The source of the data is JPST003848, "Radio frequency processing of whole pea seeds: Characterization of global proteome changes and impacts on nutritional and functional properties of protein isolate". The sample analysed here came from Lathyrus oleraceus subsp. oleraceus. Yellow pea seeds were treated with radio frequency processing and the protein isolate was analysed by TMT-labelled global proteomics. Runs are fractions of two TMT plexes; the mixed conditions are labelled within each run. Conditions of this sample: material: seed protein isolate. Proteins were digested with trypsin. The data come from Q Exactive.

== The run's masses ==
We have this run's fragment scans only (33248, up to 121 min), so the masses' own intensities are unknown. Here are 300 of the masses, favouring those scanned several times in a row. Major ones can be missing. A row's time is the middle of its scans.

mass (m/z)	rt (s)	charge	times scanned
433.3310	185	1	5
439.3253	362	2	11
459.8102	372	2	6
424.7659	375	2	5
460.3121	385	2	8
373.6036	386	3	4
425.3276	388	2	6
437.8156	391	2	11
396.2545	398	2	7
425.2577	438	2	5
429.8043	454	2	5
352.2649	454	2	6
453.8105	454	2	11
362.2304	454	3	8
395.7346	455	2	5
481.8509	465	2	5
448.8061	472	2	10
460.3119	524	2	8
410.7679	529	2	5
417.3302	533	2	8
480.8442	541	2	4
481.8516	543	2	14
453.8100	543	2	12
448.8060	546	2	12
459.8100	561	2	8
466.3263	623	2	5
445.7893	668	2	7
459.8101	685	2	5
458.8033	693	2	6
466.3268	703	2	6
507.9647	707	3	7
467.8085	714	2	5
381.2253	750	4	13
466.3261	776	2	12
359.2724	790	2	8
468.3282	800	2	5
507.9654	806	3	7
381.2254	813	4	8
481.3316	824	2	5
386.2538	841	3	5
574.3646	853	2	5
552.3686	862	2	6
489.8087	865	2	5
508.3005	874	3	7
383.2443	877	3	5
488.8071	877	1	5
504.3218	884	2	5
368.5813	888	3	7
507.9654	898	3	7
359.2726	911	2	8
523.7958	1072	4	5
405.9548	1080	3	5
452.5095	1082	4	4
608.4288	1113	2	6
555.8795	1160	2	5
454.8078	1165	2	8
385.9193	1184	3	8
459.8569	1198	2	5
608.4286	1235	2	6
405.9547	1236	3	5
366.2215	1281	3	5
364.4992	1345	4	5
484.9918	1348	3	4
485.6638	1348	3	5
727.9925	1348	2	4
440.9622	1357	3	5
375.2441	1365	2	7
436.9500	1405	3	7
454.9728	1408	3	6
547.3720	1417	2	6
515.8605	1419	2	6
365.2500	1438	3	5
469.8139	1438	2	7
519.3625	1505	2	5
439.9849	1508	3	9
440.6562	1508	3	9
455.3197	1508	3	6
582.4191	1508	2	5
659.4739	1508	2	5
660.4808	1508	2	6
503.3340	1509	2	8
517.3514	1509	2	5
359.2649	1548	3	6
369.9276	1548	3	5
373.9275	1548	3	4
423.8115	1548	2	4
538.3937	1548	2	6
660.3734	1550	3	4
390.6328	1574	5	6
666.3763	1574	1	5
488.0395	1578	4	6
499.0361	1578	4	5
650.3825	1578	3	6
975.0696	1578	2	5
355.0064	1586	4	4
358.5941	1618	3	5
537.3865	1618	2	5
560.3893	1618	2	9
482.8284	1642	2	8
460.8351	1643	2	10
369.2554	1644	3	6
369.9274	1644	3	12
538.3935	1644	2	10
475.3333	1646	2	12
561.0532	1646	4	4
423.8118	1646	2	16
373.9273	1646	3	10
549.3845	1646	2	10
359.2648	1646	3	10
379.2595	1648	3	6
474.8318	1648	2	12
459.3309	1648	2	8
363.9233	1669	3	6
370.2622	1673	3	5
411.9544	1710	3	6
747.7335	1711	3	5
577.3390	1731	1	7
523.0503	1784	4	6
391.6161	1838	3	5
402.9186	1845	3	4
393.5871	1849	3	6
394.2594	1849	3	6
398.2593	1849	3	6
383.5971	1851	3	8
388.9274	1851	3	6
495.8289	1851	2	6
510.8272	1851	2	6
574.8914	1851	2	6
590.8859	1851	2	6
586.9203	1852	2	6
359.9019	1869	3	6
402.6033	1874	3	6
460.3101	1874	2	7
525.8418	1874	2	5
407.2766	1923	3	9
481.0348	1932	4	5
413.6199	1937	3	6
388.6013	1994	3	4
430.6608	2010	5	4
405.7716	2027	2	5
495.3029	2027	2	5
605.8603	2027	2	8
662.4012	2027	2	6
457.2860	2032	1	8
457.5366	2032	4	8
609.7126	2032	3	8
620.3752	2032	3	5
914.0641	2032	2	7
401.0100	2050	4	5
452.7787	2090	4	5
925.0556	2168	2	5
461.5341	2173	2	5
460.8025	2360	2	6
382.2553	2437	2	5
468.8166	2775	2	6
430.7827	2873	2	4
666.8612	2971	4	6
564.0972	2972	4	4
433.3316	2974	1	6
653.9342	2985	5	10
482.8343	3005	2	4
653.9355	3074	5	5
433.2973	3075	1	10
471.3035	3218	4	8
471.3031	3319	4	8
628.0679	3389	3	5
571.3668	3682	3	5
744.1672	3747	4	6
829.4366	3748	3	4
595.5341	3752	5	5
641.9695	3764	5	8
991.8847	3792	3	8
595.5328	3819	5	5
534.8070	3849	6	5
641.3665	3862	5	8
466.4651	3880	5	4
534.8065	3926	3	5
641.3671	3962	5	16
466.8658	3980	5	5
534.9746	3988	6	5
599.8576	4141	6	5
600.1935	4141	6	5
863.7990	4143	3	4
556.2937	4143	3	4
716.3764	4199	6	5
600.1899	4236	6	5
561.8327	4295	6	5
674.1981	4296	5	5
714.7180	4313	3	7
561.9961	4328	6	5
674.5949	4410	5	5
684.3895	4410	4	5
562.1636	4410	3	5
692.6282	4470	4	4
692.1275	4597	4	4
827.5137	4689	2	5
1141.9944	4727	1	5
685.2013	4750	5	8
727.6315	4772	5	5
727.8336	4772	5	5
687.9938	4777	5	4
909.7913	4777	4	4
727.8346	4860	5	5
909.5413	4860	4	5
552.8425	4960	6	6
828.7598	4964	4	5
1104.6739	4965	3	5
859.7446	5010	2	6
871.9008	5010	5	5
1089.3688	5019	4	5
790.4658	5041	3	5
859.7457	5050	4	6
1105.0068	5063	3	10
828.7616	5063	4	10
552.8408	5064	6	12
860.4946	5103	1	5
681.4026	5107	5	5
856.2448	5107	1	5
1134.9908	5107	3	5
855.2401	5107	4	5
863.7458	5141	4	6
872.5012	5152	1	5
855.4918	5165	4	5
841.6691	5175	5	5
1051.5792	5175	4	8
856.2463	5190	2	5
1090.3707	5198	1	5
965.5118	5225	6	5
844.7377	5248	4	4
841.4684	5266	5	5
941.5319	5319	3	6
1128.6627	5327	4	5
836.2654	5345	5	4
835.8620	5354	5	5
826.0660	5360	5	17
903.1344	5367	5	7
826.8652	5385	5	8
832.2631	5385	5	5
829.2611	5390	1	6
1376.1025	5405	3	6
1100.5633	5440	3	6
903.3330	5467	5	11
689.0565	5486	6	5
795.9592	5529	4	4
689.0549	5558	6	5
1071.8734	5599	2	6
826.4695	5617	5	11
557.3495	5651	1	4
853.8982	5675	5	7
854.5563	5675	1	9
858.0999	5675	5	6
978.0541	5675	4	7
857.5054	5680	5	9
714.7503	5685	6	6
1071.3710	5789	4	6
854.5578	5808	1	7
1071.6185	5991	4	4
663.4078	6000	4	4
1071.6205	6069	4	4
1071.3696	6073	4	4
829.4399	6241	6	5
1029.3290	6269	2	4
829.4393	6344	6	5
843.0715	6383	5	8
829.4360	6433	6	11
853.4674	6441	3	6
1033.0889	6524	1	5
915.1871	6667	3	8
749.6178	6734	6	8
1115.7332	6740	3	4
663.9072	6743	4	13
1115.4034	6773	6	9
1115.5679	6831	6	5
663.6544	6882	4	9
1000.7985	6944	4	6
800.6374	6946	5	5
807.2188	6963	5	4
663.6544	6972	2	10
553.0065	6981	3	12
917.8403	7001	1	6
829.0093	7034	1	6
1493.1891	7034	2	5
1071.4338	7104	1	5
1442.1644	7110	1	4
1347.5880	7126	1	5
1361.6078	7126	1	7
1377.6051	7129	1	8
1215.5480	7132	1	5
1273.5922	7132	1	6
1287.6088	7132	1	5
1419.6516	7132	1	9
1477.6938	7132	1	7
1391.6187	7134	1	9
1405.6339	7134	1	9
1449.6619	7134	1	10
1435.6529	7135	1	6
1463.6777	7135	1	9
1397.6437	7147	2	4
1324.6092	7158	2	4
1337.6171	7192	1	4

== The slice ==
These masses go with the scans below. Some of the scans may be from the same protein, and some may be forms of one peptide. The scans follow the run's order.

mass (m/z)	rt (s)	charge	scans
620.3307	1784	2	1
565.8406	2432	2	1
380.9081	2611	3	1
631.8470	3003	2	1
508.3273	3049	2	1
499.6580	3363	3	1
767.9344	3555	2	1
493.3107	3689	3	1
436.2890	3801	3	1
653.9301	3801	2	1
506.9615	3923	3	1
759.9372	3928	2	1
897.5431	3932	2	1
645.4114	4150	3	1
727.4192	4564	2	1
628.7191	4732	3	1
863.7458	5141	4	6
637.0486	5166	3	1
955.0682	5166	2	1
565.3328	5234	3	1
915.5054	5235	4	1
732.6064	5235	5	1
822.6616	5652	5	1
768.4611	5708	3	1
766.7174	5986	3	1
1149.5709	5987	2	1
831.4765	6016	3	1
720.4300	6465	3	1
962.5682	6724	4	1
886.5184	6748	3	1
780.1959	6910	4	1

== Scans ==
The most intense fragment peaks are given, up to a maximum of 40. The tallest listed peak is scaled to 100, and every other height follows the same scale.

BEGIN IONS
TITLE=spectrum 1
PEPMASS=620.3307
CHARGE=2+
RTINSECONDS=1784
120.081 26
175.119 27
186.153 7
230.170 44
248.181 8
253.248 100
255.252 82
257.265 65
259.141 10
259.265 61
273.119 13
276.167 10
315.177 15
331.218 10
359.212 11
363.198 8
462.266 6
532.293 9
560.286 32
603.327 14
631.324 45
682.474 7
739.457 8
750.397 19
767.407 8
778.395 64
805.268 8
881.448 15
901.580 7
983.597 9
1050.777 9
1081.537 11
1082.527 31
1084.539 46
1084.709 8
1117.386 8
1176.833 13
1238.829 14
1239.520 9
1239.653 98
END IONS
What each peak is:
imm(F) 120.081
y1+ 175.119
tag ion 230.170
y2-NH3+ 259.141
internal NSA 273.119
y2+ 276.167
a1+ 331.218
b1+ 359.212
y3+ 363.198
y4+ 462.266
a3+ 532.293
b3+ 560.286
a4+ 603.327
b4+ 631.324
a5+ 750.397
y7+ 767.407
b5+ 778.395
y8+ 881.448
parent+ 1239.653
Peptide matches:
- (+229.16)-ENSAFVSTR (firm)
From: SHSP domain-containing protein (KIW84_072971, A0A9D4VPL3)

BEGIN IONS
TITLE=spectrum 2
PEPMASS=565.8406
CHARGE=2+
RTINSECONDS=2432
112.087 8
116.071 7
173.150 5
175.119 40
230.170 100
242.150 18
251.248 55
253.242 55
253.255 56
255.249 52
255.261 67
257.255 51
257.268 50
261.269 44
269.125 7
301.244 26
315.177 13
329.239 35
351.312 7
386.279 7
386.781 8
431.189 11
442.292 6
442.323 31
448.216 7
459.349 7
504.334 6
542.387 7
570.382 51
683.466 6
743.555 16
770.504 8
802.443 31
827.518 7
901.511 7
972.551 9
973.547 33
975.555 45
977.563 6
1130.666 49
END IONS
What each peak is:
imm(R-NH3) 112.087
y1+ 175.119
tag ion 230.170
a1+ 301.244
b1+ 329.239
y4-NH3+ 431.189
b2+ 442.323
y4+ 448.216
a3+ 542.387
b3+ 570.382
b4+ 683.466
b5+ 770.504
y7+ 802.443
b6+ 827.518
Peptide matches:
- (+229.16)-VLQISGER (firm)
From: SHSP domain-containing protein (KIW84_072971, A0A9D4VPL3)

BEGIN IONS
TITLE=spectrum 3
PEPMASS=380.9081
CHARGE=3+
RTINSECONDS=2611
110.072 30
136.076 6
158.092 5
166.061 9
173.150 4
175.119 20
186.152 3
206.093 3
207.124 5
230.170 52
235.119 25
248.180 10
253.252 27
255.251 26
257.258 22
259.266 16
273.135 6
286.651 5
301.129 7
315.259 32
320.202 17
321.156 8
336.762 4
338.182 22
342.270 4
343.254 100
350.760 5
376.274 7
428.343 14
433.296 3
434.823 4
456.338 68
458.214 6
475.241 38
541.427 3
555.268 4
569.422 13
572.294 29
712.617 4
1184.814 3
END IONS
What each peak is:
imm(H) 110.072
imm(Y) 136.076
y1-NH3+ 158.092
y1+ 175.119
internal PH-CO 207.124
tag ion 230.170
internal PH 235.119
internal HY-CO 273.135
y4++ 286.651
internal HY 301.129
a1+ 315.259
y2-NH3+ 321.156
y2+ 338.182
b1+ 343.254
a2+ 428.343
b2+ 456.338
y3-NH3+ 458.214
y3+ 475.241
a3+ 541.427
y4-NH3+ 555.268
b3+ 569.422
y4+ 572.294
Peptide matches:
- (+229.16)-LLLPHYR (firm)
From: Lipoxygenase (KIW84_045817, A0A9D4XJZ1)

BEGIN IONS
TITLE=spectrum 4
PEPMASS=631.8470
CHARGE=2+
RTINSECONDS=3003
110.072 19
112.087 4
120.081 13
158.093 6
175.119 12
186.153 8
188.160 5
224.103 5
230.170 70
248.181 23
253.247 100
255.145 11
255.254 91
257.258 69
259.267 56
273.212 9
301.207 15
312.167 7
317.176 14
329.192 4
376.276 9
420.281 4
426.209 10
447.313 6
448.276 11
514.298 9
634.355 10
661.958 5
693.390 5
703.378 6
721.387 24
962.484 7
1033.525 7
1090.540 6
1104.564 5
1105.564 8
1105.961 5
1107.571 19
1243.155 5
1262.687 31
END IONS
What each peak is:
imm(R-NH3) 112.087
imm(F) 120.081
y1-NH3+ 158.093
y1+ 175.119
tag ion 230.170
y2-NH3+ 255.145
a1+ 273.212
b1+ 301.207
y3-NH3+ 312.167
y3+ 329.192
a2+ 420.281
y4-NH3+ 426.209
b2+ 448.276
b3+ 634.355
a4+ 693.390
b4-H2O+ 703.378
b4+ 721.387
y8+ 962.484
parent+ 1262.687
Peptide matches:
- (+229.16)-AFWSVNGPR (firm)
From: Protein HGH1 homolog (KIW84_043964, A0A9D5APS1)

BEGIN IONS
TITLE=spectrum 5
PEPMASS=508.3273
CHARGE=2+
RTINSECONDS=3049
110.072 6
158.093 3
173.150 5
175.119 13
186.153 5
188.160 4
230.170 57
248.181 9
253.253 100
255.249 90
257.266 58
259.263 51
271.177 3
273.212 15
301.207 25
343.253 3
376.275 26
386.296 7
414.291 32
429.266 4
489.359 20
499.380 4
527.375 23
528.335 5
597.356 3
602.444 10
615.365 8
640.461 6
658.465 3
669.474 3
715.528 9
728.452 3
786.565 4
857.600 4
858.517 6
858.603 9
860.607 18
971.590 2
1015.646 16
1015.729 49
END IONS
What each peak is:
y1-NH3+ 158.093
y1+ 175.119
tag ion 230.170
y2-NH3+ 271.177
a1+ 273.212
b1+ 301.207
a2+ 386.296
b2+ 414.291
b3+ 528.335
b4-H2O+ 597.356
b4+ 615.365
b5+ 728.452
parent+ 1015.646
Peptide matches:
- (+229.16)-ALNSILR (good)
From: Golgin candidate 6 (KIW84_011357, A0A9D5BEQ3)

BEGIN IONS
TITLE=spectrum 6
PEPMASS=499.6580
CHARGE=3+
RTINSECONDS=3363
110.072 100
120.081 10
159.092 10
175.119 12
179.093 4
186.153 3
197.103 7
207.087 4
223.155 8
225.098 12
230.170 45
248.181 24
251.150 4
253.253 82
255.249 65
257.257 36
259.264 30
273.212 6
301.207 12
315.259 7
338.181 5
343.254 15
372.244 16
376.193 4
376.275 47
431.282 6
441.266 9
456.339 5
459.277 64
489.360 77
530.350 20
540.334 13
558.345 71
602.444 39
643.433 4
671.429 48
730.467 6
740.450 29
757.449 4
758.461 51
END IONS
What each peak is:
imm(H) 110.072
internal SH-CO 197.103
internal SH-H2O 207.087
internal HI-CO 223.155
internal SH 225.098
tag ion 230.170
internal HI 251.150
a1+ 273.212
b1+ 301.207
internal LSH 338.181
b2+ 372.244
y1+ 376.275
a3+ 431.282
b3-H2O+ 441.266
b3+ 459.277
y2+ 489.360
a4+ 530.350
b4-H2O+ 540.334
b4+ 558.345
y3+ 602.444
a5+ 643.433
b5+ 671.429
a6+ 730.467
b6-H2O+ 740.450
b6+ 758.461
Peptide matches:
- (+229.16)-AASVLSHILK(+229.16) (firm)
From: Golgin candidate 6 (KIW84_011357, A0A9D5BEQ3)

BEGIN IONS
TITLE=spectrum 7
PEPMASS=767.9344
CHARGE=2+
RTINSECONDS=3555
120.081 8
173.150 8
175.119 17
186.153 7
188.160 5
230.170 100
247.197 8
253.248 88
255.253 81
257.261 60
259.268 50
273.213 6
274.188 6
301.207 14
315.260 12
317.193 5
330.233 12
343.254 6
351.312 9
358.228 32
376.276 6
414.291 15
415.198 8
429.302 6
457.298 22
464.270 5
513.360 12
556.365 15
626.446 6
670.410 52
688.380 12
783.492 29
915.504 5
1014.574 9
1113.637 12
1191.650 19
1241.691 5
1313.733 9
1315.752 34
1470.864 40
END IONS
What each peak is:
imm(F) 120.081
y1+ 175.119
tag ion 230.170
y2+ 274.188
a1+ 330.233
b1+ 358.228
a2+ 429.302
b2+ 457.298
b3+ 556.365
b4+ 670.410
y6-CH4SO+ 688.380
b5+ 783.492
y8-CH4SO+ 915.504
y9-CH4SO+ 1014.574
y10-CH4SO+ 1113.637
Peptide matches:
- (+229.16)-QVVNIPSFM(+15.99)VR (firm)
From: 40S ribosomal protein S9-2 (KIW84_041682, A0A9D4XAX4)

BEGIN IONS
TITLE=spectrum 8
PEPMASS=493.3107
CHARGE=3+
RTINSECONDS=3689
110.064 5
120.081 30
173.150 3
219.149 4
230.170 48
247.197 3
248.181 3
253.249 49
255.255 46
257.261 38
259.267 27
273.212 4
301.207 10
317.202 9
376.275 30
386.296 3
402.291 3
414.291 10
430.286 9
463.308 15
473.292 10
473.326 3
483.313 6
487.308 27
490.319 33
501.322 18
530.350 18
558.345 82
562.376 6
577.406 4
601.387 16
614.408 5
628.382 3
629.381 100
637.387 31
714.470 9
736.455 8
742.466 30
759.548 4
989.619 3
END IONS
What each peak is:
imm(F) 120.081
tag ion 230.170
b1+ 317.202
y1+ 376.275
a2+ 402.291
b2+ 430.286
y2-NH3+ 473.292
b3+ 487.308
y2+ 490.319
a4+ 530.350
b4+ 558.345
a5+ 601.387
b5+ 629.381
y3+ 637.387
a6+ 714.470
y4+ 736.455
b6+ 742.466
Peptide matches:
- (+229.16)-SLGAAIVFNK(+229.16) (firm)
From: Probable aquaporin PIP-type 7a (TRG-31, P25794)

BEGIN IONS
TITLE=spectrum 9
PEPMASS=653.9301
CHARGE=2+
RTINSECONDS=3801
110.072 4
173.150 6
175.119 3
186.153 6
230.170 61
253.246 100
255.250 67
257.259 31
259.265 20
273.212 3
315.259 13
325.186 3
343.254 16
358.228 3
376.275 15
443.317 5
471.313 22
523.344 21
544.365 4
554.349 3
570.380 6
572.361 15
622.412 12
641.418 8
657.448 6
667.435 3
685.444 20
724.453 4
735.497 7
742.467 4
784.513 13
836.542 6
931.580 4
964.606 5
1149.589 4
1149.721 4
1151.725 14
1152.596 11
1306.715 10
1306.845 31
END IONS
What each peak is:
tag ion 230.170
a1+ 315.259
b1+ 343.254
y1+ 376.275
a2+ 443.317
b2+ 471.313
y2+ 523.344
a3+ 544.365
b3-H2O+ 554.349
b3+ 572.361
y3+ 622.412
a4+ 657.448
b4-H2O+ 667.435
b4+ 685.444
y4+ 735.497
b5+ 784.513
y5+ 836.542
b6+ 931.580
y6+ 964.606
parent+ 1306.845
Peptide matches:
- (+229.16)-LQTLVFK(+229.16) (firm)
From: 40S ribosomal protein S9-2 (KIW84_041682, A0A9D4XAX4)

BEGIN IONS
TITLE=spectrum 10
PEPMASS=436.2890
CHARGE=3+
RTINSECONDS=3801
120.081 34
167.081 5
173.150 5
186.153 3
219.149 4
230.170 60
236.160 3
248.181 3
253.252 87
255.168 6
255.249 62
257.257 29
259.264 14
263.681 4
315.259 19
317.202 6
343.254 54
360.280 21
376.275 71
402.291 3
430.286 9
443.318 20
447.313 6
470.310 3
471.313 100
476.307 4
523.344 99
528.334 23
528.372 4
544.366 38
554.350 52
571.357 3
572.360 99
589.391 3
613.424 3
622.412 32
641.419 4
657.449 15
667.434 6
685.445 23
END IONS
Same neutral mass as scan 9, at another charge and at about the same time. Recurring here: scan 9's b1+, b2+, b3+, b4+, y1+, y2+ and y3+.
What each peak is:
imm(F) 120.081
tag ion 230.170
a1+ 315.259
b1+ 343.254
y1+ 376.275
parent-H2O+++ 430.286
a2+ 443.318
b2+ 471.313
y2+ 523.344
a3+ 544.366
b3-H2O+ 554.350
b3+ 572.360
y3+ 622.412
a4+ 657.449
b4-H2O+ 667.434
b4+ 685.445
Peptide matches:
- (+229.16)-LQTLVFK(+229.16) (firm)
From: 40S ribosomal protein S9-2 (KIW84_041682, A0A9D4XAX4)

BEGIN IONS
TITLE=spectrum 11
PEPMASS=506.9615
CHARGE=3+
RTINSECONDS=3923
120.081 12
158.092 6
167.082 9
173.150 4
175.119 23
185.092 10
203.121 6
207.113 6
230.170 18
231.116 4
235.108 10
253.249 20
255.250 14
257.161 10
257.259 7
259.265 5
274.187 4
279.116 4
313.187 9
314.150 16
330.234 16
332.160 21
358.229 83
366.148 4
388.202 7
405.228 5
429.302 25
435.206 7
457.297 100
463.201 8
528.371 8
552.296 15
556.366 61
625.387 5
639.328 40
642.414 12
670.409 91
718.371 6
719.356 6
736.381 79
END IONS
Compared with scan 7, the neutral mass is about 15.99 Da lighter. Recurring here: scan 7's b1+, b2+, b3+, b4+, y1+ and y2+.
What each peak is:
imm(F) 120.081
y1-NH3+ 158.092
internal PS-H2O 167.082
y1+ 175.119
internal PS 185.092
internal MV-CO 203.121
internal SF-CO 207.113
tag ion 230.170
internal MV 231.116
internal SF 235.108
y2-NH3+ 257.161
y2+ 274.187
internal FM 279.116
internal VVN 313.187
internal PSF-H2O 314.150
a1+ 330.234
internal PSF 332.160
b1+ 358.229
internal SFM 366.148
y3-NH3+ 388.202
y3+ 405.228
a2+ 429.302
b2+ 457.297
internal PSFM 463.201
a3+ 528.371
y4+ 552.296
b3+ 556.366
y5+ 639.328
a4+ 642.414
b4+ 670.409
y6-H2O+ 718.371
y6-NH3+ 719.356
y6+ 736.381
Peptide matches:
- (+229.16)-QVVNIPSFMVR (firm)
From: 40S ribosomal protein S9-2 (KIW84_041682, A0A9D4XAX4)

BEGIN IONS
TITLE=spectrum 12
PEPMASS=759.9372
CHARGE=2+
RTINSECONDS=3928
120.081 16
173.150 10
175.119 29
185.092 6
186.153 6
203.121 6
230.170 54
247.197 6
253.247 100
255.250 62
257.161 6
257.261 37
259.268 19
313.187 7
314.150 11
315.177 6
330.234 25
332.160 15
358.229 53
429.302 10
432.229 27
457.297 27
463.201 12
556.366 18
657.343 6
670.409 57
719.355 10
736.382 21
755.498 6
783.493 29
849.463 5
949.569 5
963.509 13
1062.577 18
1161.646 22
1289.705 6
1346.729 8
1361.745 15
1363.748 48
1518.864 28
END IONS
The same neutral mass as scan 11, in a different charge state and at about the same time. Shared peaks include scan 11's b1+, b2+, b3+, b4+, y1+ and y6+.
What each peak is:
imm(F) 120.081
y1+ 175.119
internal PS 185.092
tag ion 230.170
y2-NH3+ 257.161
internal VVN 313.187
internal PSF-H2O 314.150
a1+ 330.234
internal PSF 332.160
b1+ 358.229
a2+ 429.302
b2+ 457.297
internal PSFM 463.201
b3+ 556.366
b4+ 670.409
y6-NH3+ 719.355
y6+ 736.382
a5+ 755.498
b5+ 783.493
y7+ 849.463
b7-H2O+ 949.569
y8+ 963.509
y9+ 1062.577
y10+ 1161.646
parent+ 1518.864
Peptide matches:
- (+229.16)-QVVNIPSFMVR (firm)
From: 40S ribosomal protein S9-2 (KIW84_041682, A0A9D4XAX4)

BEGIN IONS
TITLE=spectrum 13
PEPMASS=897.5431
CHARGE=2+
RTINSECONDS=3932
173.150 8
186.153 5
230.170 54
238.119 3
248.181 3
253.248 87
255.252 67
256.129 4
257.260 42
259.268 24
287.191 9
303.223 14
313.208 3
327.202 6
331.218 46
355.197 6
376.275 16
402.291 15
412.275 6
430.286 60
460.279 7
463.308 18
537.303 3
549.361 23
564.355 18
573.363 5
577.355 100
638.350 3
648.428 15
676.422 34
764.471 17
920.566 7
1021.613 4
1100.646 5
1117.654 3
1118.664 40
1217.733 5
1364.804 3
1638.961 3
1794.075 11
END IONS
What each peak is:
tag ion 230.170
internal PTG-H2O 238.119
internal PTG 256.129
a1+ 303.223
b1+ 331.218
internal VPTG 355.197
y1+ 376.275
a2+ 402.291
b2-H2O+ 412.275
b2+ 430.286
y2+ 463.308
a3+ 549.361
y3+ 564.355
b3+ 577.355
a4+ 648.428
b4+ 676.422
y5+ 764.471
y7+ 920.566
y8+ 1021.613
y9-H2O+ 1100.646
b9+ 1117.654
y9+ 1118.664
y10+ 1217.733
y11+ 1364.804
parent+ 1794.075
Peptide matches:
- (+229.16)-TVFVPTGVSLTSK(+229.16) (firm)
From: ATP citrate synthase (KIW84_023126, A0A9D4YG27)

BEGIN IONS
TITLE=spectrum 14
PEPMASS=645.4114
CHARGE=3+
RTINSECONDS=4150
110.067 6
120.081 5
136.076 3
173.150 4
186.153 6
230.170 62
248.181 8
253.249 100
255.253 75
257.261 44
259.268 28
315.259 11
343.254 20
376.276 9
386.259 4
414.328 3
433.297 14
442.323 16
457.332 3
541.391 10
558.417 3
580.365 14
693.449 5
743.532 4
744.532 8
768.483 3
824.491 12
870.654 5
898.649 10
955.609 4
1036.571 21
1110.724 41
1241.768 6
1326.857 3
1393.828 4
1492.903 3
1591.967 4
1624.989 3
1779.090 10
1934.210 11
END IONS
What each peak is:
imm(F) 120.081
tag ion 230.170
a1+ 315.259
b1+ 343.254
y1+ 376.276
a2+ 414.328
y2+ 433.297
b2+ 442.323
b3+ 541.391
y3+ 580.365
y4+ 693.449
y5+ 824.491
a4+ 870.654
b4+ 898.649
y7+ 1036.571
b6+ 1110.724
b7+ 1241.768
y8+ 1393.828
y9+ 1492.903
y10+ 1591.967
parent+ 1934.210
Peptide matches:
- (+229.16)-LVVK(+229.16)PDMLFGK(+229.16) (firm)
From: ATP citrate synthase (KIW84_023126, A0A9D4YG27)

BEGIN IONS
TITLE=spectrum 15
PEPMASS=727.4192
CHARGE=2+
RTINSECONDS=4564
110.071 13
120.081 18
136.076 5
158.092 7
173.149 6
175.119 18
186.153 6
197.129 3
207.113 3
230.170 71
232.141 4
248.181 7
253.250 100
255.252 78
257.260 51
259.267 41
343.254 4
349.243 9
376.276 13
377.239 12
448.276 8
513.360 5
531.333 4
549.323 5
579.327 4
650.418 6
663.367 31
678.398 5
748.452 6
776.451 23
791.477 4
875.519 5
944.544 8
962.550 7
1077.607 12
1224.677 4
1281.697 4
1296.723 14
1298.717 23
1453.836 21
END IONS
What each peak is:
imm(F) 120.081
y1-NH3+ 158.092
y1+ 175.119
tag ion 230.170
y2+ 232.141
a1+ 349.243
b1+ 377.239
b2+ 448.276
b3+ 549.323
y5+ 579.327
b4+ 663.367
y6+ 678.398
a5+ 748.452
b5+ 776.451
y7+ 791.477
b6+ 875.519
b7-H2O+ 944.544
b7+ 962.550
y10+ 1077.607
parent+ 1453.836
Peptide matches:
- (+229.16)-FATNLVSFLGR (firm)
From: Golgi to ER traffic protein 4 homolog (KIW84_065028, A0A9D4WFL9)

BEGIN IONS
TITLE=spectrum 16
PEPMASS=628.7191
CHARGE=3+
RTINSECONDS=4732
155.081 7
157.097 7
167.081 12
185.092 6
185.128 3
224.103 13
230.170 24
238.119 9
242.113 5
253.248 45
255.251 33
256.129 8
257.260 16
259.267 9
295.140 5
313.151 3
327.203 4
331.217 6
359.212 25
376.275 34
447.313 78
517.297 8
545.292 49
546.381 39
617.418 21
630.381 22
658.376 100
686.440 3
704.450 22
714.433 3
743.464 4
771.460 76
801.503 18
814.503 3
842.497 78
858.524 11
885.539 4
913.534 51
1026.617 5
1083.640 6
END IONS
What each peak is:
internal GP 155.081
internal PS-CO 157.097
internal PS-H2O 167.081
internal PS 185.092
internal IA 185.128
internal GPS-H2O 224.103
tag ion 230.170
internal PSA-H2O 238.119
internal GPS 242.113
internal PSA 256.129
internal GPSA 313.151
a1+ 331.217
b1+ 359.212
y1+ 376.275
y2+ 447.313
a2+ 517.297
b2+ 545.292
y3+ 546.381
y4+ 617.418
a3+ 630.381
b3+ 658.376
y5-H2O+ 686.440
y5+ 704.450
a4+ 743.464
b4+ 771.460
y6+ 801.503
a5+ 814.503
b5+ 842.497
y7+ 858.524
a6+ 885.539
b6+ 913.534
b7+ 1026.617
b8+ 1083.640
Peptide matches:
- (+229.16)-EWIIAALGPSAVAK(+229.16) (firm)
From: Glucose-6-phosphate isomerase (KIW84_011990, A0A9D5BGG4)

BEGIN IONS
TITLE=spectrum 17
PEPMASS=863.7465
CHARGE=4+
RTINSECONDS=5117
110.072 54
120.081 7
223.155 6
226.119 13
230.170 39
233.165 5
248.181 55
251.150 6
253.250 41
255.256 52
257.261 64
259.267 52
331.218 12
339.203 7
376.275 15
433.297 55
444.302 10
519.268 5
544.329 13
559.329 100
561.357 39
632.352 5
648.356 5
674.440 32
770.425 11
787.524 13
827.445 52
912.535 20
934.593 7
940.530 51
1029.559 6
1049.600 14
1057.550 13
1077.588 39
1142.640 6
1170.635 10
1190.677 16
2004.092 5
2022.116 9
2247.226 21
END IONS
What each peak is: nothing assigned
Peptide matches: no reliable match

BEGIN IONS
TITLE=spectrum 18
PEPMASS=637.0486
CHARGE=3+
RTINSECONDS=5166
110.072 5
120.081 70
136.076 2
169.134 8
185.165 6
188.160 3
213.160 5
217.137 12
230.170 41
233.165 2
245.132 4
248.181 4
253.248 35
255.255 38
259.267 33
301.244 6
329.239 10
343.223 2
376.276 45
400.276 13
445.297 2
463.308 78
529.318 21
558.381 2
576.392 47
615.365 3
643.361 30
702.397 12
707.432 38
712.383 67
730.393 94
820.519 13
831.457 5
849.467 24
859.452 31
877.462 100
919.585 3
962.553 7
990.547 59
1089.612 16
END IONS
What each peak is:
imm(F) 120.081
internal LV-CO 185.165
internal LV 213.160
internal IM-CO 217.137
tag ion 230.170
internal IM 245.132
a1+ 301.244
b1+ 329.239
y1+ 376.276
b2+ 400.276
y2-H2O+ 445.297
y2+ 463.308
b3+ 529.318
y3-H2O+ 558.381
y3+ 576.392
a4+ 615.365
b4+ 643.361
a5+ 702.397
y4+ 707.432
b5-H2O+ 712.383
b5+ 730.393
y5+ 820.519
a6+ 849.467
b6-H2O+ 859.452
b6+ 877.462
y6+ 919.585
a7+ 962.553
b7+ 990.547
b8+ 1089.612
Peptide matches:
- (+229.16)-VAENSFLVIMLSK(+229.16) (firm)
From: Ubiquitin receptor RAD23 (KIW84_066126, A0A9D4WIP7)

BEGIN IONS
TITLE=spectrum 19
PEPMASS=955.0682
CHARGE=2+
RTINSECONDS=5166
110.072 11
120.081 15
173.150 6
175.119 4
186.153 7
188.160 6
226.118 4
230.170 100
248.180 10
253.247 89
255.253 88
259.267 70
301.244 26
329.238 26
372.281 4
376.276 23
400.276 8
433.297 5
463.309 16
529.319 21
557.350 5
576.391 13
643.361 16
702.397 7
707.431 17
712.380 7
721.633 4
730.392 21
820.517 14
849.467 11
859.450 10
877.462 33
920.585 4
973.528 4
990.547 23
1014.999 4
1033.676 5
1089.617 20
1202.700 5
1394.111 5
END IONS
Same neutral mass as scan 18, in a different charge state and at about the same time. Recurring here: that scan's b6+, b7+, b8+, y1+, y2+, y3+, y4+ and y5+.
What each peak is:
imm(F) 120.081
tag ion 230.170
a1+ 301.244
b1+ 329.238
a2+ 372.281
y1+ 376.276
b2+ 400.276
y2+ 463.309
b3+ 529.319
y3+ 576.391
b4+ 643.361
a5+ 702.397
y4+ 707.431
b5-H2O+ 712.380
b5+ 730.392
y5+ 820.517
a6+ 849.467
b6-H2O+ 859.450
b6+ 877.462
b7-NH3+ 973.528
b7+ 990.547
b8+ 1089.617
b9+ 1202.700
Peptide matches:
- (+229.16)-VAENSFLVIMLSK(+229.16) (firm)
From: Ubiquitin receptor RAD23 (KIW84_066126, A0A9D4WIP7)

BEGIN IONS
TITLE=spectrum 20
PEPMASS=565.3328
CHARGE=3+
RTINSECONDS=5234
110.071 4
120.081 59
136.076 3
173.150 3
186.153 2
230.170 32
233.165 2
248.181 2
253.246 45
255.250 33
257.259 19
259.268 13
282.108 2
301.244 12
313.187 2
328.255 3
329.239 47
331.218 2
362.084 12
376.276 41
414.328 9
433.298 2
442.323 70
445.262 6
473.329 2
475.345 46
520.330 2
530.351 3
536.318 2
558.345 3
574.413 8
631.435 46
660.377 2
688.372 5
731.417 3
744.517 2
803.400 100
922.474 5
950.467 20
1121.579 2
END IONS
What each peak is:
imm(F) 120.081
tag ion 230.170
a1+ 301.244
b1+ 329.239
internal PC[+45.9877]D 362.084
y1+ 376.276
a2+ 414.328
b2+ 442.323
y2+ 475.345
y3+ 574.413
y4+ 631.435
a4+ 660.377
b4+ 688.372
y5+ 744.517
b5+ 803.400
a6+ 922.474
b6+ 950.467
Peptide matches:
- [+229.1629]-VIPC[+45.9877]DFIGVVK[+229.1629] (good)
From: Glucose-6-phosphate isomerase (KIW84_011990, A0A9D5BGG4)

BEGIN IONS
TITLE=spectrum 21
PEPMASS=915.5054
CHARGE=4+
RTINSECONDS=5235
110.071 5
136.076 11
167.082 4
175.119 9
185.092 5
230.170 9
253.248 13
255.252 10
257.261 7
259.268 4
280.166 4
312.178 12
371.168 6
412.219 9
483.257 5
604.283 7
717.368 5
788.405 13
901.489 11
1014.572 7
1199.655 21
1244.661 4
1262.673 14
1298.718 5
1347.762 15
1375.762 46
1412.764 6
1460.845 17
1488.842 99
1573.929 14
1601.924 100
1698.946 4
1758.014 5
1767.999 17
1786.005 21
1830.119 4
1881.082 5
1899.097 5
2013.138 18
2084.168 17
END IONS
What each peak is:
imm(H) 110.071
imm(Y) 136.076
internal PS-H2O 167.082
y1+ 175.119
internal PS 185.092
tag ion 230.170
y2+ 312.178
internal PSLN 412.219
internal PSLNA 483.257
y4+ 604.283
y5+ 717.368
y6+ 788.405
y7+ 901.489
y8+ 1014.572
y10+ 1199.655
b10-H2O+ 1244.661
b10+ 1262.673
y11+ 1298.718
a11+ 1347.762
b11+ 1375.762
y12+ 1412.764
a12+ 1460.845
b12+ 1488.842
a13+ 1573.929
b13+ 1601.924
a15+ 1758.014
b15-H2O+ 1767.999
b15+ 1786.005
b16-H2O+ 1881.082
b16+ 1899.097
b17+ 2013.138
b18+ 2084.168
Peptide matches:
- (+229.16)-TFSGNRPSVSLLLPSLNAYNVGQLLAIYEHR (firm)
From: Glucose-6-phosphate isomerase (KIW84_011990, A0A9D5BGG4)

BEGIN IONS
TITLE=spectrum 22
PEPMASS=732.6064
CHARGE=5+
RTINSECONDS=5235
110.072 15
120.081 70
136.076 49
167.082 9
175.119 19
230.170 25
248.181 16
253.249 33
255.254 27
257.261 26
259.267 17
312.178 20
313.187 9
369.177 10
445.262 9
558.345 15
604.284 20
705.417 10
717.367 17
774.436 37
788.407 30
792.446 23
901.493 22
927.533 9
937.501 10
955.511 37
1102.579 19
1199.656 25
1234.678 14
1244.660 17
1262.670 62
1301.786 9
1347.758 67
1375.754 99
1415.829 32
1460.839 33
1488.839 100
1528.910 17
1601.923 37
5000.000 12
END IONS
The same neutral mass as scan 21, in a different charge state and at about the same time. The peaks in common include scan 21's b13+, y1+, y2+, y4+, y5+, y6+, y7+ and y10+.
What each peak is:
imm(H) 110.072
imm(F) 120.081
imm(Y) 136.076
y1+ 175.119
tag ion 230.170
y2+ 312.178
y4+ 604.284
y5+ 717.367
y6+ 788.407
y7+ 901.493
y16++ 937.501
y10+ 1199.656
a10+ 1234.678
b10-H2O+ 1244.660
b10+ 1262.670
a11+ 1347.758
b11+ 1375.754
a12+ 1460.839
b12+ 1488.839
b13+ 1601.923
Peptide matches:
- (+229.16)-TFSGNRPSVSLLLPSLNAYNVGQLLAIYEHR (good)
From: Glucose-6-phosphate isomerase (KIW84_011990, A0A9D5BGG4)

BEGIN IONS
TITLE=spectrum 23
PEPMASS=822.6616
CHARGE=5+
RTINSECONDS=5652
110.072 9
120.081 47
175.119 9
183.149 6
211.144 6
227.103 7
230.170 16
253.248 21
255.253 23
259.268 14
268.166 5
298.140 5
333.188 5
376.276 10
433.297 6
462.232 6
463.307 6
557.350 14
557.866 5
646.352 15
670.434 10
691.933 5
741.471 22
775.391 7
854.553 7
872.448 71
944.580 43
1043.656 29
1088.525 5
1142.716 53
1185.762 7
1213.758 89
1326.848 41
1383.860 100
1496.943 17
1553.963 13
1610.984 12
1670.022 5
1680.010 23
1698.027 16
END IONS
What each peak is:
imm(H) 110.072
imm(F) 120.081
y1+ 175.119
internal PL-CO 183.149
internal PL 211.144
internal PE 227.103
tag ion 230.170
internal LGP 268.166
internal PEA 298.140
y3+ 333.188
y4+ 462.232
y6+ 646.352
y7+ 775.391
y8+ 872.448
b4+ 944.580
b5+ 1043.656
y10+ 1088.525
b6+ 1142.716
a7+ 1185.762
b7+ 1213.758
b8+ 1326.848
b9+ 1383.860
b10+ 1496.943
b11+ 1553.963
b12+ 1610.984
a13+ 1670.022
b13-H2O+ 1680.010
b13+ 1698.027
Peptide matches:
- (+229.16)-ELK(+229.16)DVVAIGIGGSFLGPLFVHTALQTDPEAIESAR (firm)
From: Glucose-6-phosphate isomerase (KIW84_011990, A0A9D5BGG4)

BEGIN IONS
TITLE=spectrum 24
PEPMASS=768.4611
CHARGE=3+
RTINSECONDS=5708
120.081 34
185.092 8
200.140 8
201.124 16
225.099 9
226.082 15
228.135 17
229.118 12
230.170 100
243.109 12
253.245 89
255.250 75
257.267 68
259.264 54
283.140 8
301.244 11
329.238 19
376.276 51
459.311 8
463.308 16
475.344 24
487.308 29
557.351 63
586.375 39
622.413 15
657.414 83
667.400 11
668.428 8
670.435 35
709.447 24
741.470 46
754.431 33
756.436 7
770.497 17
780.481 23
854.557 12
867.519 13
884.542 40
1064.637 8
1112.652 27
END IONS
What each peak is:
imm(F) 120.081
tag ion 230.170
y1+ 376.276
a3+ 459.311
y2+ 475.344
b3+ 487.308
b4+ 586.375
y3+ 622.413
b5+ 657.414
y4+ 709.447
b6+ 770.497
y5+ 780.481
b7-NH3+ 867.519
b7+ 884.542
b9+ 1112.652
Peptide matches:
- (+229.16)-SGLVALNLDLAQVASFVK(+229.16) (firm)
From: ATP citrate synthase (KIW84_023126, A0A9D4YG27)

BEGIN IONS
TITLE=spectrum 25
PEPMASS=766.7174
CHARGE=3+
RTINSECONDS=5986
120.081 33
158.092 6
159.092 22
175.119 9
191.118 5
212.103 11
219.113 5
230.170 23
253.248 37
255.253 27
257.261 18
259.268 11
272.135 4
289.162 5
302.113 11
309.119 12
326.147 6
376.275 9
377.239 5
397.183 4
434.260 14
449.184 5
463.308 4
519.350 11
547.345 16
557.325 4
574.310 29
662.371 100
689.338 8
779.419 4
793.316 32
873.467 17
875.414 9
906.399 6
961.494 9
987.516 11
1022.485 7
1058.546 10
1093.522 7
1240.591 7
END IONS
What each peak is:
imm(F) 120.081
y1-NH3+ 158.092
imm(W) 159.092
y1+ 175.119
internal AF-CO 191.118
internal PN 212.103
internal AF 219.113
tag ion 230.170
y3-NH3+ 272.135
y3+ 289.162
internal WD 302.113
internal PNN 326.147
b1+ 377.239
internal PNNA 397.183
b2+ 434.260
internal FWD 449.184
a3+ 519.350
b3+ 547.345
y5+ 574.310
b4+ 662.371
y6+ 689.338
b6+ 873.467
y7+ 875.414
b7+ 987.516
y8+ 1022.485
b8+ 1058.546
y9+ 1093.522
y10+ 1240.591
Peptide matches:
- (+229.16)-FGIDPNNAFAFWDWVGGR (firm)
From: Glucose-6-phosphate isomerase (KIW84_011990, A0A9D5BGG4)

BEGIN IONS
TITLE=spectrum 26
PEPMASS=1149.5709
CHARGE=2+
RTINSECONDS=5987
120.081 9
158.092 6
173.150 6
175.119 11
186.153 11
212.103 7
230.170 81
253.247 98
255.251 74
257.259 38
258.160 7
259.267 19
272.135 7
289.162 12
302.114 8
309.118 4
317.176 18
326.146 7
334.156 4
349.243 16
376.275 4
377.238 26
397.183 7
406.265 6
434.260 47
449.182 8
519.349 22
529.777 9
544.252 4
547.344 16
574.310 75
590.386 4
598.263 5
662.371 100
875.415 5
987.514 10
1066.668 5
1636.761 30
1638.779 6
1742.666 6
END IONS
The same neutral mass as scan 25, in a different charge state and at about the same time. Shared peaks include scan 25's b2+, b3+, b4+, b7+, y1+, y3+, y5+ and y7+.
What each peak is:
imm(F) 120.081
y1-NH3+ 158.092
y1+ 175.119
internal PN 212.103
tag ion 230.170
y3-NH3+ 272.135
y3+ 289.162
internal WD 302.114
internal PNN 326.146
internal FW 334.156
a1+ 349.243
b1+ 377.238
internal PNNA 397.183
a2+ 406.265
b2+ 434.260
internal FWD 449.182
a3+ 519.349
internal PNNAF 544.252
b3+ 547.344
y5+ 574.310
b4+ 662.371
y7+ 875.415
b7+ 987.514
y14+ 1636.761
Peptide matches:
- (+229.16)-FGIDPNNAFAFWDWVGGR (firm)
From: Glucose-6-phosphate isomerase (KIW84_011990, A0A9D5BGG4)

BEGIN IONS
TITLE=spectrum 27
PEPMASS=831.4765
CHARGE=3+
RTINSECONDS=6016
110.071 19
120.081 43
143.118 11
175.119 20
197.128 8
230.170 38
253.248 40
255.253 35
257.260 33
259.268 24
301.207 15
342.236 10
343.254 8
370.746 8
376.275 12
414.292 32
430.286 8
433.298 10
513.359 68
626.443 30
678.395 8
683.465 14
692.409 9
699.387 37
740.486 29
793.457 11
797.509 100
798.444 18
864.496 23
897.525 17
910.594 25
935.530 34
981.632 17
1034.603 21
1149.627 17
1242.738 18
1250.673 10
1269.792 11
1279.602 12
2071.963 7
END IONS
What each peak is:
imm(F) 120.081
y1+ 175.119
tag ion 230.170
b1+ 301.207
b2+ 414.292
b3+ 513.359
b4+ 626.443
b5+ 683.465
y6+ 692.409
b6+ 740.486
y7+ 793.457
b7+ 797.509
y8+ 864.496
b8+ 910.594
y9+ 935.530
b9+ 981.632
y10+ 1034.603
y11+ 1149.627
b11+ 1242.738
y12+ 1250.673
Peptide matches:
- (+229.16)-ALVIGGGIANFTDVAATFSGIIR (firm)
From: ATP citrate synthase (KIW84_023126, A0A9D4YG27)

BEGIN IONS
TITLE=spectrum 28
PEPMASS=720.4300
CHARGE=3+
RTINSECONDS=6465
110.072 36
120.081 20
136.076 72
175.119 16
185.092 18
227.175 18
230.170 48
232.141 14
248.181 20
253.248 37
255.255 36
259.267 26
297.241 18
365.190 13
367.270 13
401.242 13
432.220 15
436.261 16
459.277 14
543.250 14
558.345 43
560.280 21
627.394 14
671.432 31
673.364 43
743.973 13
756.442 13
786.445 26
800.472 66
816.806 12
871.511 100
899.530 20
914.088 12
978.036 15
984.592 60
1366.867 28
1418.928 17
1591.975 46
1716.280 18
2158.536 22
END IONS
What each peak is:
imm(Y) 136.076
y1+ 175.119
internal LI 227.175
tag ion 230.170
y2+ 232.141
y4+ 432.220
b2+ 459.277
y5-NH3+ 543.250
b3+ 558.345
y5+ 560.280
b4+ 671.432
y6+ 673.364
y7+ 786.445
b5+ 800.472
b6+ 871.511
y8+ 899.530
b7+ 984.592
Peptide matches:
- (+229.16)-TQVLEAIYLILLQEAGR (firm)
From: Protein HGH1 homolog (KIW84_043964, A0A9D5APS1)

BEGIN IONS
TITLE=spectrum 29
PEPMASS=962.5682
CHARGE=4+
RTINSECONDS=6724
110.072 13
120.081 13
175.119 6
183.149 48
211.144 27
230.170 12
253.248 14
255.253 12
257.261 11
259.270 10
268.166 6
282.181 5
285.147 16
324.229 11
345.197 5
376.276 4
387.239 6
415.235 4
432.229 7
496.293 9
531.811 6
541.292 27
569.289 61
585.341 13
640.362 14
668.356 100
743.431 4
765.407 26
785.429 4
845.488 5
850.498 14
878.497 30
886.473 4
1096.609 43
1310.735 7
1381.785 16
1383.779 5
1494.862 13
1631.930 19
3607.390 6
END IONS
What each peak is:
imm(H) 110.072
imm(F) 120.081
y1+ 175.119
internal PI-CO 183.149
internal PI 211.144
tag ion 230.170
internal PIG 268.166
internal LAP 282.181
b3++ 285.147
internal PIL 324.229
b1+ 345.197
internal PIGF 415.235
b2+ 432.229
b7++ 496.293
b8++ 531.811
a3+ 541.292
b3+ 569.289
internal PIGFAV 585.341
a4+ 640.362
b4+ 668.356
b5+ 765.407
y8+ 785.429
a6+ 850.498
b6+ 878.497
y9+ 886.473
y11+ 1096.609
y13+ 1310.735
y14+ 1381.785
y15+ 1494.862
y16+ 1631.930
Peptide matches:
- (+229.16)-DSHVPILAPLPIGFAVFLVHLATIPITGTGINPAR (good)
From: Probable aquaporin PIP-type 7a (TRG-31, P25794)

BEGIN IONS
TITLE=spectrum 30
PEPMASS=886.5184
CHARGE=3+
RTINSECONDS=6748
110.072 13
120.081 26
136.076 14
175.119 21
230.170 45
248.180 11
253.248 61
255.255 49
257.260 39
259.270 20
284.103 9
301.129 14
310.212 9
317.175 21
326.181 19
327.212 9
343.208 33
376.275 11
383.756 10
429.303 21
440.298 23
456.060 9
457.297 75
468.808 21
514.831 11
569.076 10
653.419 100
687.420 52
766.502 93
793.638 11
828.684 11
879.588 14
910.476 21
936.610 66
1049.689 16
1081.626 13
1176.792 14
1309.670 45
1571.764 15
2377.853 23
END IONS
What each peak is:
imm(F) 120.081
imm(Y) 136.076
y1+ 175.119
tag ion 230.170
internal WN 301.129
internal IPV 310.212
y3-NH3+ 326.181
y3+ 343.208
a2+ 429.303
b2+ 457.297
b4+ 653.419
b5+ 766.502
b6+ 879.588
y8+ 910.476
b7+ 936.610
b8+ 1049.689
y11+ 1309.670
Peptide matches:
- (+229.16)-NIPVLLGLLSVWNVSFLGYPAR (good)
From: Glucose-6-phosphate isomerase (KIW84_011990, A0A9D5BGG4)

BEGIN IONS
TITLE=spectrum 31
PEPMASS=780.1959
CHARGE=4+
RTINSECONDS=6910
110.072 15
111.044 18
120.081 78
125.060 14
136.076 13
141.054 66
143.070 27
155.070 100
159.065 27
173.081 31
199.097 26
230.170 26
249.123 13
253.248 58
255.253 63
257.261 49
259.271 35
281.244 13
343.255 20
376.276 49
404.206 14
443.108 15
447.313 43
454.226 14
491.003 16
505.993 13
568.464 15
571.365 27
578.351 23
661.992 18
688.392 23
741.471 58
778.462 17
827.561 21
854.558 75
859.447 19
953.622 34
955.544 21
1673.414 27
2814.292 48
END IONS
What each peak is:
imm(F) 120.081
tag ion 230.170
b1+ 343.255
y1+ 376.276
y2+ 447.313
internal PIQD 454.226
b3+ 571.365
y3+ 578.351
b5+ 741.471
y5+ 778.462
b6+ 854.558
b7+ 953.622
Peptide matches:
- (+229.16)-LIDLGLVFTPIQDAITEAAESLMAK(+229.16) (good)
From: NAD-dependent epimerase/dehydratase domain-containing protein (KIW84_014678, A0A9D5BNQ3)

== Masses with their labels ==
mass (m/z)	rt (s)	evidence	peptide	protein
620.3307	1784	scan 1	(+229.16)-ENSAFVSTR	SHSP domain-containing protein (A0A9D4VPL3)
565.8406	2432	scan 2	(+229.16)-VLQISGER	SHSP domain-containing protein (A0A9D4VPL3)
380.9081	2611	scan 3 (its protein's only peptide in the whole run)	(+229.16)-LLLPHYR	Lipoxygenase (A0A9D4XJZ1) (rests on one peptide)
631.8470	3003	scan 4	(+229.16)-AFWSVNGPR	Protein HGH1 homolog (A0A9D5APS1)
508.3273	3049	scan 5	(+229.16)-ALNSILR	Golgin candidate 6 (A0A9D5BEQ3)
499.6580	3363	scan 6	(+229.16)-AASVLSHILK(+229.16)	Golgin candidate 6 (A0A9D5BEQ3)
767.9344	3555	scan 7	(+229.16)-QVVNIPSFM(+15.99)VR	40S ribosomal protein S9-2 (A0A9D4XAX4)
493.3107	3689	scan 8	(+229.16)-SLGAAIVFNK(+229.16)	TRG-31
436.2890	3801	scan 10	(+229.16)-LQTLVFK(+229.16)	40S ribosomal protein S9-2 (A0A9D4XAX4)
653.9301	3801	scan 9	(+229.16)-LQTLVFK(+229.16)	40S ribosomal protein S9-2 (A0A9D4XAX4)
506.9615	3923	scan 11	(+229.16)-QVVNIPSFMVR	40S ribosomal protein S9-2 (A0A9D4XAX4)
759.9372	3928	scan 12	(+229.16)-QVVNIPSFMVR	40S ribosomal protein S9-2 (A0A9D4XAX4)
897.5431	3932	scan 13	(+229.16)-TVFVPTGVSLTSK(+229.16)	ATP citrate synthase (A0A9D4YG27)
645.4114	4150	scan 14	(+229.16)-LVVK(+229.16)PDMLFGK(+229.16)	ATP citrate synthase (A0A9D4YG27)
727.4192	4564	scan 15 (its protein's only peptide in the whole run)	(+229.16)-FATNLVSFLGR	Golgi to ER traffic protein 4 homolog (A0A9D4WFL9) (rests on one peptide)
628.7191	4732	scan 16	(+229.16)-EWIIAALGPSAVAK(+229.16)	Glucose-6-phosphate isomerase (A0A9D5BGG4)
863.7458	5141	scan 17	no label	-
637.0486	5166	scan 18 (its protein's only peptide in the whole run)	(+229.16)-VAENSFLVIMLSK(+229.16)	Ubiquitin receptor RAD23 (A0A9D4WIP7) (rests on one peptide)
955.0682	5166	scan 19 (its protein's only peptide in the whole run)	(+229.16)-VAENSFLVIMLSK(+229.16)	Ubiquitin receptor RAD23 (A0A9D4WIP7) (rests on one peptide)
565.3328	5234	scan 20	[+229.1629]-VIPC[+45.9877]DFIGVVK[+229.1629]	Glucose-6-phosphate isomerase (A0A9D5BGG4)
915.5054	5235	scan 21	(+229.16)-TFSGNRPSVSLLLPSLNAYNVGQLLAIYEHR	Glucose-6-phosphate isomerase (A0A9D5BGG4)
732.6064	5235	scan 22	(+229.16)-TFSGNRPSVSLLLPSLNAYNVGQLLAIYEHR	Glucose-6-phosphate isomerase (A0A9D5BGG4)
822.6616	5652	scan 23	(+229.16)-ELK(+229.16)DVVAIGIGGSFLGPLFVHTALQTDPEAIESAR	Glucose-6-phosphate isomerase (A0A9D5BGG4)
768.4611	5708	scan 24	(+229.16)-SGLVALNLDLAQVASFVK(+229.16)	ATP citrate synthase (A0A9D4YG27)
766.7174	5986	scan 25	(+229.16)-FGIDPNNAFAFWDWVGGR	Glucose-6-phosphate isomerase (A0A9D5BGG4)
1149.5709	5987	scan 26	(+229.16)-FGIDPNNAFAFWDWVGGR	Glucose-6-phosphate isomerase (A0A9D5BGG4)
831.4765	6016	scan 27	(+229.16)-ALVIGGGIANFTDVAATFSGIIR	ATP citrate synthase (A0A9D4YG27)
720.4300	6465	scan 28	(+229.16)-TQVLEAIYLILLQEAGR	Protein HGH1 homolog (A0A9D5APS1)
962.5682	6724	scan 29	(+229.16)-DSHVPILAPLPIGFAVFLVHLATIPITGTGINPAR	TRG-31
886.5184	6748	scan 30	(+229.16)-NIPVLLGLLSVWNVSFLGYPAR	Glucose-6-phosphate isomerase (A0A9D5BGG4)
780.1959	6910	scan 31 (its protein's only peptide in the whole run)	(+229.16)-LIDLGLVFTPIQDAITEAAESLMAK(+229.16)	NAD-dependent epimerase/dehydratase domain-containing protein (A0A9D5BNQ3) (rests on one peptide)

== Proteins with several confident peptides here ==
- Scans 1 and 2: 2 peptides of SHSP domain-containing protein (KIW84_072971, A0A9D4VPL3). These scans cover residues 46-54 and 87-94 of its 160 residues.
- Scans 4 and 28: 2 peptides of Protein HGH1 homolog (KIW84_043964, A0A9D5APS1). These scans cover residues 270-286 and 288-296 of its 336 residues.
- Scans 5 and 6: 2 peptides of Golgin candidate 6 (KIW84_011357, A0A9D5BEQ3). These scans cover residues 375-381 and 460-469 of its 917 residues.
- Scans 7, 9, 10, 11 and 12: 2 peptides of 40S ribosomal protein S9-2 (KIW84_041682, A0A9D4XAX4). These scans cover residues 264-270 and 294-304 of its 350 residues.
- Scans 8 and 29: 2 peptides of Probable aquaporin PIP-type 7a (TRG-31, P25794). These scans cover residues 208-252 of its 289 residues.
- Scans 13, 14, 24 and 27: 4 peptides of ATP citrate synthase (KIW84_023126, A0A9D4YG27). These scans cover residues 55-65, 69-86, 149-161 and 334-356 of its 423 residues.
- Scans 16, 20, 21, 22, 23, 25, 26 and 30: 6 peptides of Glucose-6-phosphate isomerase (KIW84_011990, A0A9D5BGG4). These scans cover residues 145-179, 229-242, 257-274, 317-338, 402-412 and 464-494 of its 568 residues.